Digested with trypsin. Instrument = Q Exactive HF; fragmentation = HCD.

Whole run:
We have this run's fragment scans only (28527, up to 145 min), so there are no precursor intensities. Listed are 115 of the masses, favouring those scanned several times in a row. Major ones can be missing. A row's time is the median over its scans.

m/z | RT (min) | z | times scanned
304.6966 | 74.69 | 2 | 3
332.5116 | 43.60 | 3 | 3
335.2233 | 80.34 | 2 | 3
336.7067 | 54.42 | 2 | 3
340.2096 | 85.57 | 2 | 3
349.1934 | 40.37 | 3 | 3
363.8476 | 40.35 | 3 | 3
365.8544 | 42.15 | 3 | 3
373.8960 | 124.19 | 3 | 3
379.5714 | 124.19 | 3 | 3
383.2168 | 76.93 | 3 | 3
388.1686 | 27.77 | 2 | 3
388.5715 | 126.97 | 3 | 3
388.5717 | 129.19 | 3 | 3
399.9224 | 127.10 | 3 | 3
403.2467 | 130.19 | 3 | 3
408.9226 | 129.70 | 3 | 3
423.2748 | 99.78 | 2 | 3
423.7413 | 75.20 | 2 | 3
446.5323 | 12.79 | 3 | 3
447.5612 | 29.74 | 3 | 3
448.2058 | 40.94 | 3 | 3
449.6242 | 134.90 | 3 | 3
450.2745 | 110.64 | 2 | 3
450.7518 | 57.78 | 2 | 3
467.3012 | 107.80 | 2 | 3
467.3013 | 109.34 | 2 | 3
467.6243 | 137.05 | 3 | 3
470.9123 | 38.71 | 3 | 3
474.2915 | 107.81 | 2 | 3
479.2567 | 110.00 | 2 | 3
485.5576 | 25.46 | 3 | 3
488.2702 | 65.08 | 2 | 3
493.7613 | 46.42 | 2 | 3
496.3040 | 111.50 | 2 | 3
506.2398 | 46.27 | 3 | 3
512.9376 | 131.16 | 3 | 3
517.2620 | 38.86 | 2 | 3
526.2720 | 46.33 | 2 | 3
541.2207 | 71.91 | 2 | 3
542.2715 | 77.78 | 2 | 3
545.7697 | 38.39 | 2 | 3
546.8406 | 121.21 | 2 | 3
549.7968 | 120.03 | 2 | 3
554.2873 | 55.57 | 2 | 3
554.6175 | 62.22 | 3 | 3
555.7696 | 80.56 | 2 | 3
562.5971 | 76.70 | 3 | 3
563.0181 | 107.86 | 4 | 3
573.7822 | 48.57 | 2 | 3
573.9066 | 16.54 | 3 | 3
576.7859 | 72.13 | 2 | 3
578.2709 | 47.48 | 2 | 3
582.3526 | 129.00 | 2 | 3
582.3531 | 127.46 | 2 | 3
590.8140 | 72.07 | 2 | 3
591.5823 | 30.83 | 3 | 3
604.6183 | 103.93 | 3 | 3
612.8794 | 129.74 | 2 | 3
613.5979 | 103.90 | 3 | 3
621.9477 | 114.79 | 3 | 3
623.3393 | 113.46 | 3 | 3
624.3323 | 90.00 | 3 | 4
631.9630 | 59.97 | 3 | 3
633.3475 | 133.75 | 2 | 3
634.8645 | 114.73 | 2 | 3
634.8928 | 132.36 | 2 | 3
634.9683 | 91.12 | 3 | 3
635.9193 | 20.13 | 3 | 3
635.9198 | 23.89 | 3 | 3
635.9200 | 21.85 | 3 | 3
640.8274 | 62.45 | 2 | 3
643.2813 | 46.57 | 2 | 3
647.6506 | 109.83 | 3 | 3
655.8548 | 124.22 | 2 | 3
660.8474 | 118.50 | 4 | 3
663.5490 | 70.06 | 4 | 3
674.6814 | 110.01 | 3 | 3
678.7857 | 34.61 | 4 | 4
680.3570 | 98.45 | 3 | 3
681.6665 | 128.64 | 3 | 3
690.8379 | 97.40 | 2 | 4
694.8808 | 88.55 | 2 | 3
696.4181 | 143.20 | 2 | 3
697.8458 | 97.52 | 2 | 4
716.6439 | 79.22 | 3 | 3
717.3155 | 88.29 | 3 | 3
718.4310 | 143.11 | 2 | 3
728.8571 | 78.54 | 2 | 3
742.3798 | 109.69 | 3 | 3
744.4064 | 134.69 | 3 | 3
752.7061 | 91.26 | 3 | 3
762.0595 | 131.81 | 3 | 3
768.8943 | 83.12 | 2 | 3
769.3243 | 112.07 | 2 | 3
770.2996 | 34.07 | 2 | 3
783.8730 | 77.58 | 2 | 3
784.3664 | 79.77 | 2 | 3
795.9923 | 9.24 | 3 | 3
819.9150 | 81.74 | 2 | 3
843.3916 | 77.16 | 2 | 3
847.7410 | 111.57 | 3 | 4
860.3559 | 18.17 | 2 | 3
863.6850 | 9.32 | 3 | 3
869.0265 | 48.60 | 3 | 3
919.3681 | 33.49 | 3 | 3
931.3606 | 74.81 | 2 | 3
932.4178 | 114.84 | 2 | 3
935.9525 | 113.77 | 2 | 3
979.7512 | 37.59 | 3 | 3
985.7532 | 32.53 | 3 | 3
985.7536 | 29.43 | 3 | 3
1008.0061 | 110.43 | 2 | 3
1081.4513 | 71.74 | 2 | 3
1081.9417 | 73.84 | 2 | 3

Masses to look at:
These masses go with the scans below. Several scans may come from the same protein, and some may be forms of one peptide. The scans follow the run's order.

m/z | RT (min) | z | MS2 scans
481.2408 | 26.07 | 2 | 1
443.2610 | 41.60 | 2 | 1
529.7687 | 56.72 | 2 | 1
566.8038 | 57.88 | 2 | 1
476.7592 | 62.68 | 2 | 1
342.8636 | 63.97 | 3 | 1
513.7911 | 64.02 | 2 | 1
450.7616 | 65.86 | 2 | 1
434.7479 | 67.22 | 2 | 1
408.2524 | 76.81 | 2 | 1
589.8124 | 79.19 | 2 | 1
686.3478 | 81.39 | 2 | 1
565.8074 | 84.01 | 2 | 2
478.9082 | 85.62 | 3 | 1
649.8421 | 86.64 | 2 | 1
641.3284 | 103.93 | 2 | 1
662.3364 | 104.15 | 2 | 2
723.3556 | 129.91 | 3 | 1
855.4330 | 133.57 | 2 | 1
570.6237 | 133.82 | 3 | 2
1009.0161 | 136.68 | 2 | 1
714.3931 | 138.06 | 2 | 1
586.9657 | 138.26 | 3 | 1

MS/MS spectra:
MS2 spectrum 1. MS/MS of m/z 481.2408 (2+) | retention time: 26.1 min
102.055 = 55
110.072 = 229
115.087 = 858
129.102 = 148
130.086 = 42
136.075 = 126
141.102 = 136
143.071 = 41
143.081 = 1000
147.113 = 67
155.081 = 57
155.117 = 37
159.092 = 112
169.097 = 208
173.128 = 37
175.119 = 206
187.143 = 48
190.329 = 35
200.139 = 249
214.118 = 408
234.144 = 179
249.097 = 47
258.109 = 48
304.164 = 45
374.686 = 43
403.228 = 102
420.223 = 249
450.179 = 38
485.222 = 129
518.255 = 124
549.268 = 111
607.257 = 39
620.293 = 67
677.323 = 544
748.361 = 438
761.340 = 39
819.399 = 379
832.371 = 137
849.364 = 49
Assignment: no peptide assigned

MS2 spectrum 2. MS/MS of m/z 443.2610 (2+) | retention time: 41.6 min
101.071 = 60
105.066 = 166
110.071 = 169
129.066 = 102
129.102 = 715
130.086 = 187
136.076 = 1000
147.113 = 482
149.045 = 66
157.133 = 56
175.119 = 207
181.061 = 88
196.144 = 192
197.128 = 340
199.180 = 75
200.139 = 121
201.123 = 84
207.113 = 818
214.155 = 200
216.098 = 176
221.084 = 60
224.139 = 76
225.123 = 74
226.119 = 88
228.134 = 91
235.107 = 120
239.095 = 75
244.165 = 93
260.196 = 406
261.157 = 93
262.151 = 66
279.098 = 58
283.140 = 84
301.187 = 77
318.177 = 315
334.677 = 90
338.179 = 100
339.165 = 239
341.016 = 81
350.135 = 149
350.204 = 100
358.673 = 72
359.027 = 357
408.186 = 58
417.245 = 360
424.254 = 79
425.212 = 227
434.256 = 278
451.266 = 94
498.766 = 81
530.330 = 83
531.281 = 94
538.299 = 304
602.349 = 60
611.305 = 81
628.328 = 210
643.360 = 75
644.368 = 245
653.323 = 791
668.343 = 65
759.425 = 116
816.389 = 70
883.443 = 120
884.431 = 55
Assignment: QINIVGNK [near certain]
Identified fragments: 101.071 (a1), 129.102 (y1-18), 130.086 (y1-17), 147.113 (y1), 214.155 (a2), 224.139 (b2-18), 225.123 (b2-17), 261.157 (y2), 318.177 (y3), 338.179 (b3-18), 339.165 (b3-17), 417.245 (y4), 434.256 (precursor-18^2), 451.266 (b4-18), 530.330 (y5), 644.368 (y6)

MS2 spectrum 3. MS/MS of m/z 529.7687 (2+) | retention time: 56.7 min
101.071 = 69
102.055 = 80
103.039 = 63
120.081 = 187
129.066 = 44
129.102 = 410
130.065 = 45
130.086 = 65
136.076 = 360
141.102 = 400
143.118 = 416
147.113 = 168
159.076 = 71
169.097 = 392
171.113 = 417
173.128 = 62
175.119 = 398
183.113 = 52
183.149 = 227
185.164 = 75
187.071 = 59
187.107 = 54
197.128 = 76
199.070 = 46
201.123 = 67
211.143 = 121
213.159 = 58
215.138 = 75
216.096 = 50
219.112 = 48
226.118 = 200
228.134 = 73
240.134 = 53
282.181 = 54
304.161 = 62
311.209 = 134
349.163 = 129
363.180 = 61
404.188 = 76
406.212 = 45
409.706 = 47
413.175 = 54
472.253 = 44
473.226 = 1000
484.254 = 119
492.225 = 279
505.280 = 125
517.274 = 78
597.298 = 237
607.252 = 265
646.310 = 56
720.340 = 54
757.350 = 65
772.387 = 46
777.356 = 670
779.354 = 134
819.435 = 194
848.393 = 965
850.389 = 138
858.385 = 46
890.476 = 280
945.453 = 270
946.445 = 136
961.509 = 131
Assignment: IPAGIDEGMR [near certain]
Identified fragments: 102.055 (Imm-E), 175.119 (y1), 183.149 (a2), 211.143 (b2), 226.118 (PAG internal), 282.181 (b3), 363.180 (y3), 473.226 (y9^2), 492.225 (y4), 607.252 (y5), 720.340 (y6), 777.356 (y7), 848.393 (y8), 945.453 (y9)

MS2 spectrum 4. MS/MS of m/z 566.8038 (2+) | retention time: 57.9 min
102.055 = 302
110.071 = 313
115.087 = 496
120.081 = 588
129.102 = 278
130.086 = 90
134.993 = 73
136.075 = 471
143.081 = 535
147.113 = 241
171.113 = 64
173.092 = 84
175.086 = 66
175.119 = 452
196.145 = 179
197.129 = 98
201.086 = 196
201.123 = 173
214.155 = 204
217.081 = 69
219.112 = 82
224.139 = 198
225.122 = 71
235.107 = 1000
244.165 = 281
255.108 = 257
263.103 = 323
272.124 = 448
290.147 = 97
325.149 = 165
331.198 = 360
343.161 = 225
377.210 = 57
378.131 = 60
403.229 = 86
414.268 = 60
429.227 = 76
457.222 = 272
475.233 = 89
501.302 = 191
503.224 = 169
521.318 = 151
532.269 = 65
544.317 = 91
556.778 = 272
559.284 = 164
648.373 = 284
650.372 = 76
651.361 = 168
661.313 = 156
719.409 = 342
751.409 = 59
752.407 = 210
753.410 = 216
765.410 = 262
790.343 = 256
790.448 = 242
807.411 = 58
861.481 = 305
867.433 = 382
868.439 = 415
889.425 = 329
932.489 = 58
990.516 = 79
Assignment: AAEAAAFAVSPK [near certain]
Identified fragments: 102.055 (Imm-E), 115.087 (a2), 120.081 (Imm-F), 129.102 (y1-18), 130.086 (y1-17), 143.081 (b2), 147.113 (y1), 244.165 (y2), 272.124 (b3), 290.147 (AAF internal), 325.149 (b4-18), 331.198 (y3), 343.161 (b4), 501.302 (y5), 648.373 (y6), 719.409 (y7), 790.448 (y8), 861.481 (y9), 990.516 (y10)

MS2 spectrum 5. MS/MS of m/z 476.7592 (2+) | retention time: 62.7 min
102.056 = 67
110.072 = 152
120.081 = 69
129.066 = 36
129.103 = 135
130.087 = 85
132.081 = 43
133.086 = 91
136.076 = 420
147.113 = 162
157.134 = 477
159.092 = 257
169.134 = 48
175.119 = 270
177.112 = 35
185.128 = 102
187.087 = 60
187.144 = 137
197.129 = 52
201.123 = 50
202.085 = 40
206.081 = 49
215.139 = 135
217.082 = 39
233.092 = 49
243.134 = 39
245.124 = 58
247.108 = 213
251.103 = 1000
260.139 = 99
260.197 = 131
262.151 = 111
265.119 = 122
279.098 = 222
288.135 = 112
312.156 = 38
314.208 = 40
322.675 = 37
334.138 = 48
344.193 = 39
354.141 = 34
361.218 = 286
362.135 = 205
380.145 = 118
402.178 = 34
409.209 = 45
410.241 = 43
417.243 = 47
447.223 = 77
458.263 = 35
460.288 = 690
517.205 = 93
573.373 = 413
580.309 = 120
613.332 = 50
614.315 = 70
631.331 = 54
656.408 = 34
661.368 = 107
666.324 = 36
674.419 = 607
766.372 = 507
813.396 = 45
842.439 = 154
Assignment: DYTLVVSR [near certain]
Identified fragments: 136.076 (Imm-Y), 175.119 (y1), 187.144 (TL-28 internal), 197.129 (TL-18 internal), 215.139 (TL internal), 245.124 (y2-17), 247.108 (YT-18 internal), 251.103 (a2), 262.151 (y2), 265.119 (YT internal), 279.098 (b2), 314.208 (TLV internal), 344.193 (y3-17), 361.218 (y3), 362.135 (b3-18), 380.145 (b3), 410.241 (y7-18^2), 460.288 (y4), 573.373 (y5), 656.408 (y6-18), 674.419 (y6)

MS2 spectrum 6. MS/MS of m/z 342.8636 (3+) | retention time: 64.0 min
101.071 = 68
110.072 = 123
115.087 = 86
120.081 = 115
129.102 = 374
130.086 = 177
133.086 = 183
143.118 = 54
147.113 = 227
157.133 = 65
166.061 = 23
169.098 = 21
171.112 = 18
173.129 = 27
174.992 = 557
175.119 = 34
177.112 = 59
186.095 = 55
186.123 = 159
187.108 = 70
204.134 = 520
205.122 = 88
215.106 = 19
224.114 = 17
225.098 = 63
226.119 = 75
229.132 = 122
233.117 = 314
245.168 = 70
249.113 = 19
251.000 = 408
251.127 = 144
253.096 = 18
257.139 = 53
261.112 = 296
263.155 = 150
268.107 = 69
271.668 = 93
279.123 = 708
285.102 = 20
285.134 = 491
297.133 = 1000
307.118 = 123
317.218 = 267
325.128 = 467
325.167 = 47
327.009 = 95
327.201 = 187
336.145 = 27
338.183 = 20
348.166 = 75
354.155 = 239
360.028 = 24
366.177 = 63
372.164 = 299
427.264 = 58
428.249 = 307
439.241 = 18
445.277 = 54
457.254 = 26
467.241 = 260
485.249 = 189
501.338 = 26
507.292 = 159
Assignment: FHSLPQLGK [near certain]
Identified fragments: 101.071 (Imm-Q), 110.072 (Imm-H), 120.081 (Imm-F), 129.102 (y1-18), 130.086 (y1-17), 147.113 (y1), 186.123 (y2-18), 187.108 (y2-17), 204.134 (y2), 257.139 (a2), 263.155 (y5-17^2), 271.668 (y5^2), 285.134 (b2), 317.218 (y3), 338.183 (HSL internal), 354.155 (b3-18), 372.164 (b3), 427.264 (y4-18), 428.249 (y4-17), 445.277 (y4), 457.254 (a4), 467.241 (b4-18), 485.249 (b4)

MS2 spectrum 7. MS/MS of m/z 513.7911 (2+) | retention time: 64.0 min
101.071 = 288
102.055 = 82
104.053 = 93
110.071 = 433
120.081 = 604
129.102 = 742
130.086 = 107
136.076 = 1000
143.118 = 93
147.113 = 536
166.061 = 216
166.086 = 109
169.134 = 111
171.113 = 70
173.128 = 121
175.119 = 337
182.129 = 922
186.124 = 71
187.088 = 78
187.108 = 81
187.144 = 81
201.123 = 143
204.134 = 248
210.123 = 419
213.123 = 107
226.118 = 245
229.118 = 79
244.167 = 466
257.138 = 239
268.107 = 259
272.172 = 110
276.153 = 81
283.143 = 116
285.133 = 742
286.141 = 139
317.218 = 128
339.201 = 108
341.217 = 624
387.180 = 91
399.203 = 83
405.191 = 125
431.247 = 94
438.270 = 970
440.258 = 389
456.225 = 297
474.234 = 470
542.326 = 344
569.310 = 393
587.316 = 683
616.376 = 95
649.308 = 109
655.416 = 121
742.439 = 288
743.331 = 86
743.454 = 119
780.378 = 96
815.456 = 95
Same neutral mass as scan 6, at another charge and at about the same time. Recurring here: scan 6's b2, y1, y2 and y3.
Assignment: FHSLPQLGK [near certain]
Identified fragments: 101.071 (Imm-Q), 110.071 (Imm-H), 120.081 (Imm-F), 129.102 (y1-18), 130.086 (y1-17), 147.113 (y1), 186.124 (y2-18), 187.108 (y2-17), 204.134 (y2), 257.138 (a2), 285.133 (b2), 317.218 (y3), 339.201 (LPQ internal), 431.247 (y8-18^2), 440.258 (y8^2), 542.326 (y5), 655.416 (y6), 742.439 (y7)

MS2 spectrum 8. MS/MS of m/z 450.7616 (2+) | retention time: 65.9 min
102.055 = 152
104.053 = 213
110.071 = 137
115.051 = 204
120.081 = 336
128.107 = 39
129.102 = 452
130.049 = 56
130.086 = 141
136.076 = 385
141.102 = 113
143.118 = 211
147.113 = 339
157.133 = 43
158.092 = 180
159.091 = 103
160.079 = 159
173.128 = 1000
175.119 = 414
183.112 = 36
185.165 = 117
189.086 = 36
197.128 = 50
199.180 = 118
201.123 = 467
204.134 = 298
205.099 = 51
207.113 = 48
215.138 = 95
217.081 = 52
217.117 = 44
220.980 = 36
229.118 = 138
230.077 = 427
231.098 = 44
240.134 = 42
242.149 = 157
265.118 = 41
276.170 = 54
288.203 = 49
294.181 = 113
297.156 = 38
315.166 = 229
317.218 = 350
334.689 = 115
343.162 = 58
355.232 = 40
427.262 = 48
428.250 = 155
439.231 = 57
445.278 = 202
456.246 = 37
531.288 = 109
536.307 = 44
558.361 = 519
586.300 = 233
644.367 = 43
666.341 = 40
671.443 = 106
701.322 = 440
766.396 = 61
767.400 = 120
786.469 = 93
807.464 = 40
Assignment: GGDIIQLGK [near certain]
Identified fragments: 115.051 (b2), 129.102 (y1-18), 130.086 (y1-17), 147.113 (y1), 204.134 (y2), 230.077 (b3), 315.166 (a4), 317.218 (y3), 343.162 (b4), 355.232 (IIQ internal), 428.250 (y4-17), 445.278 (y4), 456.246 (b5), 558.361 (y5), 671.443 (y6), 786.469 (y7)

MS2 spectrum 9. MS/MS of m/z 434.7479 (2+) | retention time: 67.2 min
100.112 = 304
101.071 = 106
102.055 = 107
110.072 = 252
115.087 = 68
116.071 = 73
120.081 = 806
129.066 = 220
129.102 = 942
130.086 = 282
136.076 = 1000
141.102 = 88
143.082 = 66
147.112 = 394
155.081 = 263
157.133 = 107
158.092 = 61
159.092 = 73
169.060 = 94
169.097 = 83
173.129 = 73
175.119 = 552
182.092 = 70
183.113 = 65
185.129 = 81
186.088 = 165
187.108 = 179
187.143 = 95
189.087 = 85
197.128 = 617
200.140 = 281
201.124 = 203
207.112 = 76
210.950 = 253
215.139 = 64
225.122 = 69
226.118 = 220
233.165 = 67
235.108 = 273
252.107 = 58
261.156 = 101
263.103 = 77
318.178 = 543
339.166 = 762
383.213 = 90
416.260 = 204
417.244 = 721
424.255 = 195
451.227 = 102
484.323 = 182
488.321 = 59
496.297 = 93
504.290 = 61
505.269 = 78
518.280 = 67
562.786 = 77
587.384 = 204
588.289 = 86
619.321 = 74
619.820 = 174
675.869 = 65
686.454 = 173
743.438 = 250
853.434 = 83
Compared with scan 2, the neutral mass is about 17.03 Da lighter. Recurring here: scan 2's y1, y2, y3 and y4.
Assignment: (pyro)-QINIVGNK [near certain]
Identified fragments: 101.071 (Imm-Q), 129.102 (y1-18), 130.086 (y1-17), 147.112 (y1), 197.128 (a2), 207.112 (b2-18), 225.122 (b2), 261.156 (y2), 318.178 (y3), 339.166 (b3), 417.244 (y4)

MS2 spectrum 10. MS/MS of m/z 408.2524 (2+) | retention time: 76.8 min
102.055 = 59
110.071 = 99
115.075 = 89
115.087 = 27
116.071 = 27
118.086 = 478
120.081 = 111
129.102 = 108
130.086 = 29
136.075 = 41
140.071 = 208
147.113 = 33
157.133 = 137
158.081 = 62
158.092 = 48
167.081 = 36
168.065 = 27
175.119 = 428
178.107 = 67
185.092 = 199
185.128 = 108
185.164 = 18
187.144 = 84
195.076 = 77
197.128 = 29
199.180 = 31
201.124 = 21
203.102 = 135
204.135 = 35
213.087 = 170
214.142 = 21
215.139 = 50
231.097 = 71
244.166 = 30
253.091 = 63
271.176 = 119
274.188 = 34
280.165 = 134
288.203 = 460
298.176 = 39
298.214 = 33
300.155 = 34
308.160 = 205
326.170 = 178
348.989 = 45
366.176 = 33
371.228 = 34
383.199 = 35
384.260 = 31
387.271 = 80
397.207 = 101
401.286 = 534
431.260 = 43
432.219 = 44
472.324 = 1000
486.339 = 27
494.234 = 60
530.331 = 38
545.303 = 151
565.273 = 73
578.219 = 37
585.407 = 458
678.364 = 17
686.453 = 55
Assignment: ETLAILR [near certain]
Identified fragments: 102.055 (a1), 157.133 (LA-28 internal), 158.092 (y1-17), 175.119 (y1), 185.128 (LA internal), 187.144 (TL-28 internal), 197.128 (TL-18 internal), 203.102 (a2), 213.087 (b2-18), 215.139 (TL internal), 231.097 (b2), 271.176 (y2-17), 288.203 (y2), 298.214 (LAI internal), 326.170 (b3-18), 384.260 (y3-17), 397.207 (b4-18), 401.286 (y3), 472.324 (y4), 585.407 (y5), 686.453 (y6)

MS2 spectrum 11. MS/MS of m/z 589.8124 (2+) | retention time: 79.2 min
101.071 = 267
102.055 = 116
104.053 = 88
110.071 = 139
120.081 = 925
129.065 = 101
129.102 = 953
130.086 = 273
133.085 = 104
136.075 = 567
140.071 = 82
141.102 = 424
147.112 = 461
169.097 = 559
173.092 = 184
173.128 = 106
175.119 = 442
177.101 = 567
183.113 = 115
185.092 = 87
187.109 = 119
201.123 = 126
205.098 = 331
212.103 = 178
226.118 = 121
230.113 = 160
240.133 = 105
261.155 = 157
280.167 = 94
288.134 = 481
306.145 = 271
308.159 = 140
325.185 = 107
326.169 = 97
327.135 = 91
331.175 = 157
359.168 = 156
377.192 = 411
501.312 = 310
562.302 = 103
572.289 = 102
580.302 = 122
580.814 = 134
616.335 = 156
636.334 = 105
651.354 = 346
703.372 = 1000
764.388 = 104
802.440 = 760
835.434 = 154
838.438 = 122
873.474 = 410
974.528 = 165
Assignment: GFTAVSDVNLR [near certain]
Identified fragments: 120.081 (Imm-F), 169.097 (VS-18 internal), 173.092 (TA internal), 175.119 (y1), 177.101 (a2), 187.109 (VS internal), 205.098 (b2), 288.134 (b3-18), 306.145 (b3), 359.168 (b4-18), 501.312 (y4), 580.814 (precursor-18^2), 616.335 (y5), 703.372 (y6), 802.440 (y7), 873.474 (y8), 974.528 (y9)

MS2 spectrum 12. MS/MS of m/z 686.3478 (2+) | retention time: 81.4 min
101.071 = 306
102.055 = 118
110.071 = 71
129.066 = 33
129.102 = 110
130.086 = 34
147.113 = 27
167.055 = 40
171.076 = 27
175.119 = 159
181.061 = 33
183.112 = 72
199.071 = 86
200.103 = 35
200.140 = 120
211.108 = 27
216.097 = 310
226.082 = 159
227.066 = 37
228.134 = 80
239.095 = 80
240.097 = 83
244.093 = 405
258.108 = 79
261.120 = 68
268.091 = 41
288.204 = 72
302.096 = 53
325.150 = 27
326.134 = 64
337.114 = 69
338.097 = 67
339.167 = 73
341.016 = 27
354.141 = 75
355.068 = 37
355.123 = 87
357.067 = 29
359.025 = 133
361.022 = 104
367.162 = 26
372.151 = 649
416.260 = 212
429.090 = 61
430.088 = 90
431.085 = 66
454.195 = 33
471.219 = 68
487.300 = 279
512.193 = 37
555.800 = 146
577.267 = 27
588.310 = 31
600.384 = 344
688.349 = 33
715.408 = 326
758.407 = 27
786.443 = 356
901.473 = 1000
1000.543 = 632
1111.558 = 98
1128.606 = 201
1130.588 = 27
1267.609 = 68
Assignment: no confident match

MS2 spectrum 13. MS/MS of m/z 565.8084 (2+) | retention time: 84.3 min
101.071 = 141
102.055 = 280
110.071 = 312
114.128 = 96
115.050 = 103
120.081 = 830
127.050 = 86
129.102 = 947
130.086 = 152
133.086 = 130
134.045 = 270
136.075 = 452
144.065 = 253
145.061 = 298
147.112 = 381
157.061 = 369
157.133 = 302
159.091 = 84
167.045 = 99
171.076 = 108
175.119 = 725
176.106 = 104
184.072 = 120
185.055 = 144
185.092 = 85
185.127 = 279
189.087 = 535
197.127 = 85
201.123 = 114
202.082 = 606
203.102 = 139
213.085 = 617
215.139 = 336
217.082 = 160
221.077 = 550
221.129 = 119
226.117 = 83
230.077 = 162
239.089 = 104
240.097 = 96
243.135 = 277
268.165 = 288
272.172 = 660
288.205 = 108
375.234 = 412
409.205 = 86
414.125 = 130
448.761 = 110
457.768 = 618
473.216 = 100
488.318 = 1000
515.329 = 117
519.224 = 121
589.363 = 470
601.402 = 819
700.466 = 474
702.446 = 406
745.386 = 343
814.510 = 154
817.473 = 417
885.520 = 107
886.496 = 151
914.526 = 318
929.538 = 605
Assignment: DTPDLTVTLR [near certain]
Identified fragments: 175.119 (y1), 189.087 (a2), 217.082 (b2), 288.205 (y2), 448.761 (y8-18^2), 457.768 (y8^2), 488.318 (y4), 589.363 (y5), 702.446 (y6), 817.473 (y7), 914.526 (y8)

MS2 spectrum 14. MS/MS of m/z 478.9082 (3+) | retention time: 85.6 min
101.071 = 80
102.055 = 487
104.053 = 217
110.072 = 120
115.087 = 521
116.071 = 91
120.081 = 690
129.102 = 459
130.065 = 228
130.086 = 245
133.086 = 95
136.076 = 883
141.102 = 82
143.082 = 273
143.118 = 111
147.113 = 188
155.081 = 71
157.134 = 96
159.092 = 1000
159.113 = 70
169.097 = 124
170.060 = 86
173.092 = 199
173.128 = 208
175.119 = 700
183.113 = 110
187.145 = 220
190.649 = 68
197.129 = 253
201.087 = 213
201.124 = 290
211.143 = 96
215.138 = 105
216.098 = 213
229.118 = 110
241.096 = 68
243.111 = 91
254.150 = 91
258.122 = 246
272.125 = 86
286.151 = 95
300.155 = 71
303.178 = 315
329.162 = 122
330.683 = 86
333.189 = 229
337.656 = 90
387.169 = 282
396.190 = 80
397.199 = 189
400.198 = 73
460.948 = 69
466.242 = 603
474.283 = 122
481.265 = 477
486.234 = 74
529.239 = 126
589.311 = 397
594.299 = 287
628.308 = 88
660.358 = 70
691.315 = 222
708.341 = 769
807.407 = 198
Assignment: AAWAEVVNQYQR [near certain]
Identified fragments: 101.071 (Imm-Q), 102.055 (Imm-E), 115.087 (a2), 136.076 (Imm-Y), 143.082 (b2), 159.092 (Imm-W), 173.092 (AE-28 internal), 175.119 (y1), 201.087 (AE internal), 201.124 (EV-28 internal), 229.118 (EV internal), 243.111 (NQ internal), 258.122 (AW internal), 286.151 (y2-17), 300.155 (AEV internal), 303.178 (y2), 329.162 (b3), 387.169 (WAE internal), 400.198 (b4), 466.242 (y3), 486.234 (WAEV internal), 529.239 (b5), 594.299 (y4), 628.308 (b6), 691.315 (y5-17), 708.341 (y5), 807.407 (y6)

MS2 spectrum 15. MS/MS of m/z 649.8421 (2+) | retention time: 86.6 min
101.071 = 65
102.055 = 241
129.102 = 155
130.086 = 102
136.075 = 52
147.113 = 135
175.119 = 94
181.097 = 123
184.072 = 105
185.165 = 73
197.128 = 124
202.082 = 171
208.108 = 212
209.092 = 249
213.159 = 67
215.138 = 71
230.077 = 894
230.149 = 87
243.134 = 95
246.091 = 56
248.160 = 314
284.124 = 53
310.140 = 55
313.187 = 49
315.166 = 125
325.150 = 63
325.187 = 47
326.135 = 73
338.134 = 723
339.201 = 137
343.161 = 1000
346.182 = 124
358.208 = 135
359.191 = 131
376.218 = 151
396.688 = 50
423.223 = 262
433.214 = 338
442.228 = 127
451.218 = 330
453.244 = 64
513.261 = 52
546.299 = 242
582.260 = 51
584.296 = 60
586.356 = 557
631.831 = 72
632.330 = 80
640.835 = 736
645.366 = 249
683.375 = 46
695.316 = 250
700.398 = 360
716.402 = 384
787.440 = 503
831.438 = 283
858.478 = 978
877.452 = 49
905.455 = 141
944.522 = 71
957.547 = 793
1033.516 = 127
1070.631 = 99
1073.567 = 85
Assignment: QPELMNPLQTK [near certain]
Identified fragments: 101.071 (a1), 102.055 (Imm-E), 129.102 (y1-18), 130.086 (y1-17), 147.113 (y1), 208.108 (b2-18), 209.092 (b2-17), 230.149 (y2-18), 248.160 (y2), 325.187 (NPL internal), 338.134 (b3-17), 339.201 (PLQ internal), 358.208 (y3-18), 359.191 (y3-17), 376.218 (y3), 451.218 (b4-17), 453.244 (NPLQ internal), 582.260 (b5-17), 586.356 (y5), 640.835 (precursor-18^2), 683.375 (y6-17), 695.316 (b6-18), 700.398 (y6), 831.438 (y7), 905.455 (b8-18), 944.522 (y8), 1033.516 (b9-18), 1073.567 (y9)

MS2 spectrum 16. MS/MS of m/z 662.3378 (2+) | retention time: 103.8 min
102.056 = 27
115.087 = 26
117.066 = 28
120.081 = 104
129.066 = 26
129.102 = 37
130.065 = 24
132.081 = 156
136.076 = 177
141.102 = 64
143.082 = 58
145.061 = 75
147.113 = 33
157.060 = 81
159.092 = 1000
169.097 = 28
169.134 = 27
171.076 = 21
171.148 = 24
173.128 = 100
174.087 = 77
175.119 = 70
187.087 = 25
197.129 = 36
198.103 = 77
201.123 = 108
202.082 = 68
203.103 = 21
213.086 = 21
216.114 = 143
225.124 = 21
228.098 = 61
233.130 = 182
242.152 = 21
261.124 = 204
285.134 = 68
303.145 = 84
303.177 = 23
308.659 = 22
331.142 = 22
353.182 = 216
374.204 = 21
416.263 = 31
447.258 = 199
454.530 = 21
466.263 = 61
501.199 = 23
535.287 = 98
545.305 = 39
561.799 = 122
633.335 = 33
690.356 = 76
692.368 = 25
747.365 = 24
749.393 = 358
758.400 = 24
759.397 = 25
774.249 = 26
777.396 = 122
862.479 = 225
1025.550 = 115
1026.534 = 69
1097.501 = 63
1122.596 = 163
Assignment: NSPYLGFELAGR [near certain]
Identified fragments: 102.056 (Imm-E), 120.081 (Imm-F), 136.076 (Imm-Y), 174.087 (a2), 175.119 (y1), 202.082 (b2), 303.177 (y3), 416.263 (y4), 545.305 (y5), 561.799 (y10^2), 692.368 (y6), 749.393 (y7), 862.479 (y8), 1025.550 (y9), 1122.596 (y10)

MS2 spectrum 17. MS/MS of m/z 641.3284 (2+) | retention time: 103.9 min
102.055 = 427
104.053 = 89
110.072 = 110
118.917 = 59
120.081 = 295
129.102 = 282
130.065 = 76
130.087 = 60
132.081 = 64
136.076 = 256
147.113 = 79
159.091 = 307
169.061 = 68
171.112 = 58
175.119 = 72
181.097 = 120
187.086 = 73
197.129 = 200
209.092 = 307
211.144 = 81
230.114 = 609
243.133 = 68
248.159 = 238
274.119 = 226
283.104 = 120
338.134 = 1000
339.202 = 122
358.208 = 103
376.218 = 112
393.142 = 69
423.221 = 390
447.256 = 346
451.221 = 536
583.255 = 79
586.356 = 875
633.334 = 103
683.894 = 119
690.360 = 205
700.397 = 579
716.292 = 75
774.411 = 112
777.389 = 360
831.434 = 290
Against scan 15, this peptide measures about 17.03 Da lighter. Shared peaks include that scan's y1, y2, y3, y5, y6 and y7.
Assignment: (pyro)-QPELMNPLQTK [near certain]
Identified fragments: 102.055 (Imm-E), 104.053 (Imm-M), 129.102 (y1-18), 130.087 (y1-17), 147.113 (y1), 181.097 (a2), 209.092 (b2), 211.144 (PL internal), 230.114 (QT internal), 243.133 (EL internal), 248.159 (y2), 338.134 (b3), 339.202 (PLQ internal), 358.208 (y3-18), 376.218 (y3), 423.221 (a4), 451.221 (b4), 586.356 (y5), 700.397 (y6), 831.434 (y7)

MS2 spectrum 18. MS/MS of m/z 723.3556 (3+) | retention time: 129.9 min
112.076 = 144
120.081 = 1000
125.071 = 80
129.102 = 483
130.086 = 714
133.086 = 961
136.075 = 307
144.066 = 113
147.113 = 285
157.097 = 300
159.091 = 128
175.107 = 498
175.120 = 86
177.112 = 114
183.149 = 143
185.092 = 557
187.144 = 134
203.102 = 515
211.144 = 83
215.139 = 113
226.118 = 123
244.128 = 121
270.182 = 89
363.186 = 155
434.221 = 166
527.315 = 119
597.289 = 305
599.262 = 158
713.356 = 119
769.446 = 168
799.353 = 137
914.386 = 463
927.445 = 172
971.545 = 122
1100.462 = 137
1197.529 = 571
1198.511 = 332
Assignment: TTLGIDKLEPWDMAYASEK [near certain]
Identified fragments: 129.102 (y1-18), 130.086 (y1-17), 136.075 (Imm-Y), 147.113 (y1), 159.091 (Imm-W), 175.107 (a2), 185.092 (b2-18), 187.144 (TL-28 internal), 203.102 (b2), 215.139 (TL internal), 244.128 (DK internal), 363.186 (y3), 434.221 (y4), 597.289 (y5), 599.262 (y10^2), 799.353 (y7), 914.386 (y8), 971.545 (b9), 1100.462 (y9), 1197.529 (y10)

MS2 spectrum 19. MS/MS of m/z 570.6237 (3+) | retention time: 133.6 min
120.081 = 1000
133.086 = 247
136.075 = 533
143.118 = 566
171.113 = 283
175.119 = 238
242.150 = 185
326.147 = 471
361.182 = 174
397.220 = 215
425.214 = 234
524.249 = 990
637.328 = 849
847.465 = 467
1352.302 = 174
Assignment: AVAFVMDEPLLYGER [near certain]
Identified fragments: 120.081 (Imm-F), 136.075 (Imm-Y), 143.118 (a2), 171.113 (b2), 175.119 (y1), 242.150 (b3), 361.182 (y3), 524.249 (y4), 637.328 (y5), 847.465 (y7)

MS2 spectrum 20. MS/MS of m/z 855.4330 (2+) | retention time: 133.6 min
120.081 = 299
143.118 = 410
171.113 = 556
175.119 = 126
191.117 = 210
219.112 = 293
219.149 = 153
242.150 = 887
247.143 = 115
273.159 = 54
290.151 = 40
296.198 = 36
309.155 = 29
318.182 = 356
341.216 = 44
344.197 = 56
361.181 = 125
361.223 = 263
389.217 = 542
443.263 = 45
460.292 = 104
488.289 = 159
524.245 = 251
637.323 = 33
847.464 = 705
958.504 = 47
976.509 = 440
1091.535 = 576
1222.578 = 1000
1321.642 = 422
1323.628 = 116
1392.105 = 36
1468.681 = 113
Same neutral mass as scan 19, at another charge and at about the same time. Shared peaks include scan 19's b2, b3, y1, y3, y4, y5 and y7.
Assignment: AVAFVMDEPLLYGER [near certain]
Identified fragments: 120.081 (Imm-F), 143.118 (a2), 171.113 (b2), 175.119 (y1), 191.117 (AF-28 internal), 219.112 (AF internal), 219.149 (FV-28 internal), 242.150 (b3), 247.143 (FV internal), 318.182 (VAF internal), 361.181 (y3), 361.223 (a4), 389.217 (b4), 460.292 (a5), 488.289 (b5), 524.245 (y4), 637.323 (y5), 847.464 (y7), 958.504 (y8-18), 976.509 (y8), 1091.535 (y9), 1222.578 (y10), 1321.642 (y11)

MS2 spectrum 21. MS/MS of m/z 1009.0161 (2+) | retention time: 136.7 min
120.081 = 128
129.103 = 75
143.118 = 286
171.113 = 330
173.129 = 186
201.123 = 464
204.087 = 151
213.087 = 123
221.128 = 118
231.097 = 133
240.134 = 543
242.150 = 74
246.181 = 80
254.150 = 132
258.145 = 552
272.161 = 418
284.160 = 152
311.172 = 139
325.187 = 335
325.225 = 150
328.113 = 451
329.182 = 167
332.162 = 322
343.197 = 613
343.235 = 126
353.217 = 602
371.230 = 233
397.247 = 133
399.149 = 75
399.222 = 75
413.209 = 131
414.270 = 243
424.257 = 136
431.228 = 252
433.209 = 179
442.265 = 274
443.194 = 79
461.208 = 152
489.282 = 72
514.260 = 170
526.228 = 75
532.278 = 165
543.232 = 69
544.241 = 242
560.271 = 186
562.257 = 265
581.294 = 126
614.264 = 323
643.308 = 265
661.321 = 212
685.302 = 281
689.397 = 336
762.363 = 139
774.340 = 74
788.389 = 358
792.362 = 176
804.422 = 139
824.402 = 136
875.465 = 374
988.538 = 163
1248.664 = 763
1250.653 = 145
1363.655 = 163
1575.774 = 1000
Assignment: AVSLAPDDPYIADSLGWVK [near certain]
Identified fragments: 129.103 (y1-18), 143.118 (a2), 171.113 (b2), 173.129 (SL-28 internal), 201.123 (SL internal), 213.087 (PD internal), 240.134 (b3-18), 246.181 (y2), 254.150 (SLA-18 internal), 258.145 (b3), 272.161 (SLA internal), 328.113 (PDD internal), 343.235 (a4), 353.217 (b4-18), 371.230 (b4), 399.149 (APDD internal), 414.270 (a5), 424.257 (b5-18), 442.265 (b5), 489.282 (y4), 560.271 (PYIAD internal), 689.397 (y6), 788.389 (y14^2), 804.422 (y7), 875.465 (y8), 988.538 (y9), 1248.664 (y11), 1575.774 (y14)

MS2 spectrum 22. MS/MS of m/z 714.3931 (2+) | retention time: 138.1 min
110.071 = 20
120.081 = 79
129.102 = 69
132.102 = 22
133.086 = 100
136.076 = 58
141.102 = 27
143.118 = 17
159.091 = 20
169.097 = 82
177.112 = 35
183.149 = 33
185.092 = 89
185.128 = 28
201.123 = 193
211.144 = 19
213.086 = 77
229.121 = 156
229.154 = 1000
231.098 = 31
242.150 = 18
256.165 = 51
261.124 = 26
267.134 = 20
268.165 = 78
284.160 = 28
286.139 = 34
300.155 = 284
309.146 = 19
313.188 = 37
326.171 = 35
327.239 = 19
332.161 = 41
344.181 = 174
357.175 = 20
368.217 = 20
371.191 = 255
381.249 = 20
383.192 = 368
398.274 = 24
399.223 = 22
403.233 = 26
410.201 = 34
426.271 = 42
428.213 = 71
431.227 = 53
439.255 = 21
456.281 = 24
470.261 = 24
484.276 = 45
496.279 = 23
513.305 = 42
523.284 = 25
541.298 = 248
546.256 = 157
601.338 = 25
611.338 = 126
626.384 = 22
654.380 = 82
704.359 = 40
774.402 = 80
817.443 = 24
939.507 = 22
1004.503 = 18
Assignment: DIAALGIYPAVDPL [near certain]
Identified fragments: 132.102 (y1), 136.076 (Imm-Y), 141.102 (PA-28 internal), 169.097 (PA internal), 185.092 (DP-28 internal), 185.128 (IA internal), 201.123 (a2), 211.144 (y2-18), 213.086 (DP internal), 229.121 (b2), 229.154 (y2), 242.150 (ALG internal), 256.165 (IAA internal), 261.124 (YP internal), 268.165 (PAV internal), 286.139 (AVD internal), 300.155 (b3), 313.188 (AALG internal), 326.171 (y3-18), 332.161 (YPA internal), 344.181 (y3), 371.191 (b4), 383.192 (PAVD internal), 431.227 (GIYP internal), 456.281 (a5), 484.276 (b5), 496.279 (y5-18), 513.305 (a6), 523.284 (b6-18), 541.298 (b6), 611.338 (y6), 626.384 (a7), 654.380 (b7), 774.402 (y7), 817.443 (b8)

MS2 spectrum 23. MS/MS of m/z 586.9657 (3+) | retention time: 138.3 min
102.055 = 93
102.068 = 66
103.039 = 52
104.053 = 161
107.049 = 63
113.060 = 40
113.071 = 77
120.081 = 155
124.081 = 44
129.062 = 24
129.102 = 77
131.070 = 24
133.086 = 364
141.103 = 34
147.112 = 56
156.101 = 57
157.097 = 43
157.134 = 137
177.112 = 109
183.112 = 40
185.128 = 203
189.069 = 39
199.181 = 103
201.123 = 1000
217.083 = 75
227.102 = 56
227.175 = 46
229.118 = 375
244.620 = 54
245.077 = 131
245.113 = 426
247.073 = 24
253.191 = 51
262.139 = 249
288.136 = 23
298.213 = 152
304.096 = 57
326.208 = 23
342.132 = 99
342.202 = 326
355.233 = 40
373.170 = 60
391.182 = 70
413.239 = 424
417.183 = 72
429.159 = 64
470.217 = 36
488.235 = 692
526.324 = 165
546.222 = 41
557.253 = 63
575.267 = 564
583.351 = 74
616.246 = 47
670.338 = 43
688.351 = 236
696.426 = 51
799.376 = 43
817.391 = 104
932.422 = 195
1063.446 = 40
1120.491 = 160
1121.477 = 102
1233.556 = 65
Assignment: DIIAILGMDELSPEDK [near certain]
Identified fragments: 102.055 (Imm-E), 104.053 (Imm-M), 129.102 (y1-18), 147.112 (y1), 157.134 (IA-28 internal), 185.128 (IA internal), 189.069 (GM internal), 199.181 (II-28 internal), 201.123 (a2), 217.083 (DE-28 internal), 227.102 (PE internal), 227.175 (II internal), 229.118 (b2), 244.620 (y4^2), 245.077 (DE internal), 245.113 (y2-17), 247.073 (MD internal), 262.139 (y2), 288.136 (y5^2), 298.213 (IIA internal), 304.096 (GMD internal), 342.132 (PED internal), 342.202 (b3), 355.233 (AILG internal), 373.170 (y3-18), 391.182 (y3), 413.239 (b4), 417.183 (LGMD internal), 429.159 (SPED internal), 488.235 (y4), 526.324 (b5), 557.253 (y5-18), 575.267 (y5), 670.338 (y6-18), 688.351 (y6), 696.426 (b7), 799.376 (y7-18), 817.391 (y7), 932.422 (y8), 1120.491 (y10), 1233.556 (y11)

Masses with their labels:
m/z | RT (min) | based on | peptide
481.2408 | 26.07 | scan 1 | unknown
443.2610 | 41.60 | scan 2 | QINIVGNK
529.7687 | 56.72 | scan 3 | IPAGIDEGMR
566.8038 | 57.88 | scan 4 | AAEAAAFAVSPK
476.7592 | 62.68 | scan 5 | DYTLVVSR
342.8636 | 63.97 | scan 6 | FHSLPQLGK
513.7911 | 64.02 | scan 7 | FHSLPQLGK
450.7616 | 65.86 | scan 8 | GGDIIQLGK
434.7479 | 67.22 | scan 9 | (pyro)-QINIVGNK
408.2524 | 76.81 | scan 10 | ETLAILR
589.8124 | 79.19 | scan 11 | GFTAVSDVNLR
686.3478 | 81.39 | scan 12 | unknown
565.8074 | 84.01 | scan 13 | DTPDLTVTLR
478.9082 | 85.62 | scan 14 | AAWAEVVNQYQR
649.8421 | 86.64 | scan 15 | QPELMNPLQTK
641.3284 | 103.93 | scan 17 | (pyro)-QPELMNPLQTK
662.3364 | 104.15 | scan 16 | NSPYLGFELAGR
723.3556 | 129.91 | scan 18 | TTLGIDKLEPWDMAYASEK
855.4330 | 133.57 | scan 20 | AVAFVMDEPLLYGER
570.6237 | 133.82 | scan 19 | AVAFVMDEPLLYGER
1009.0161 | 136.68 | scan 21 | AVSLAPDDPYIADSLGWVK
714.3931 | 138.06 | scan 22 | DIAALGIYPAVDPL
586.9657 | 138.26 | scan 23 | DIIAILGMDELSPEDK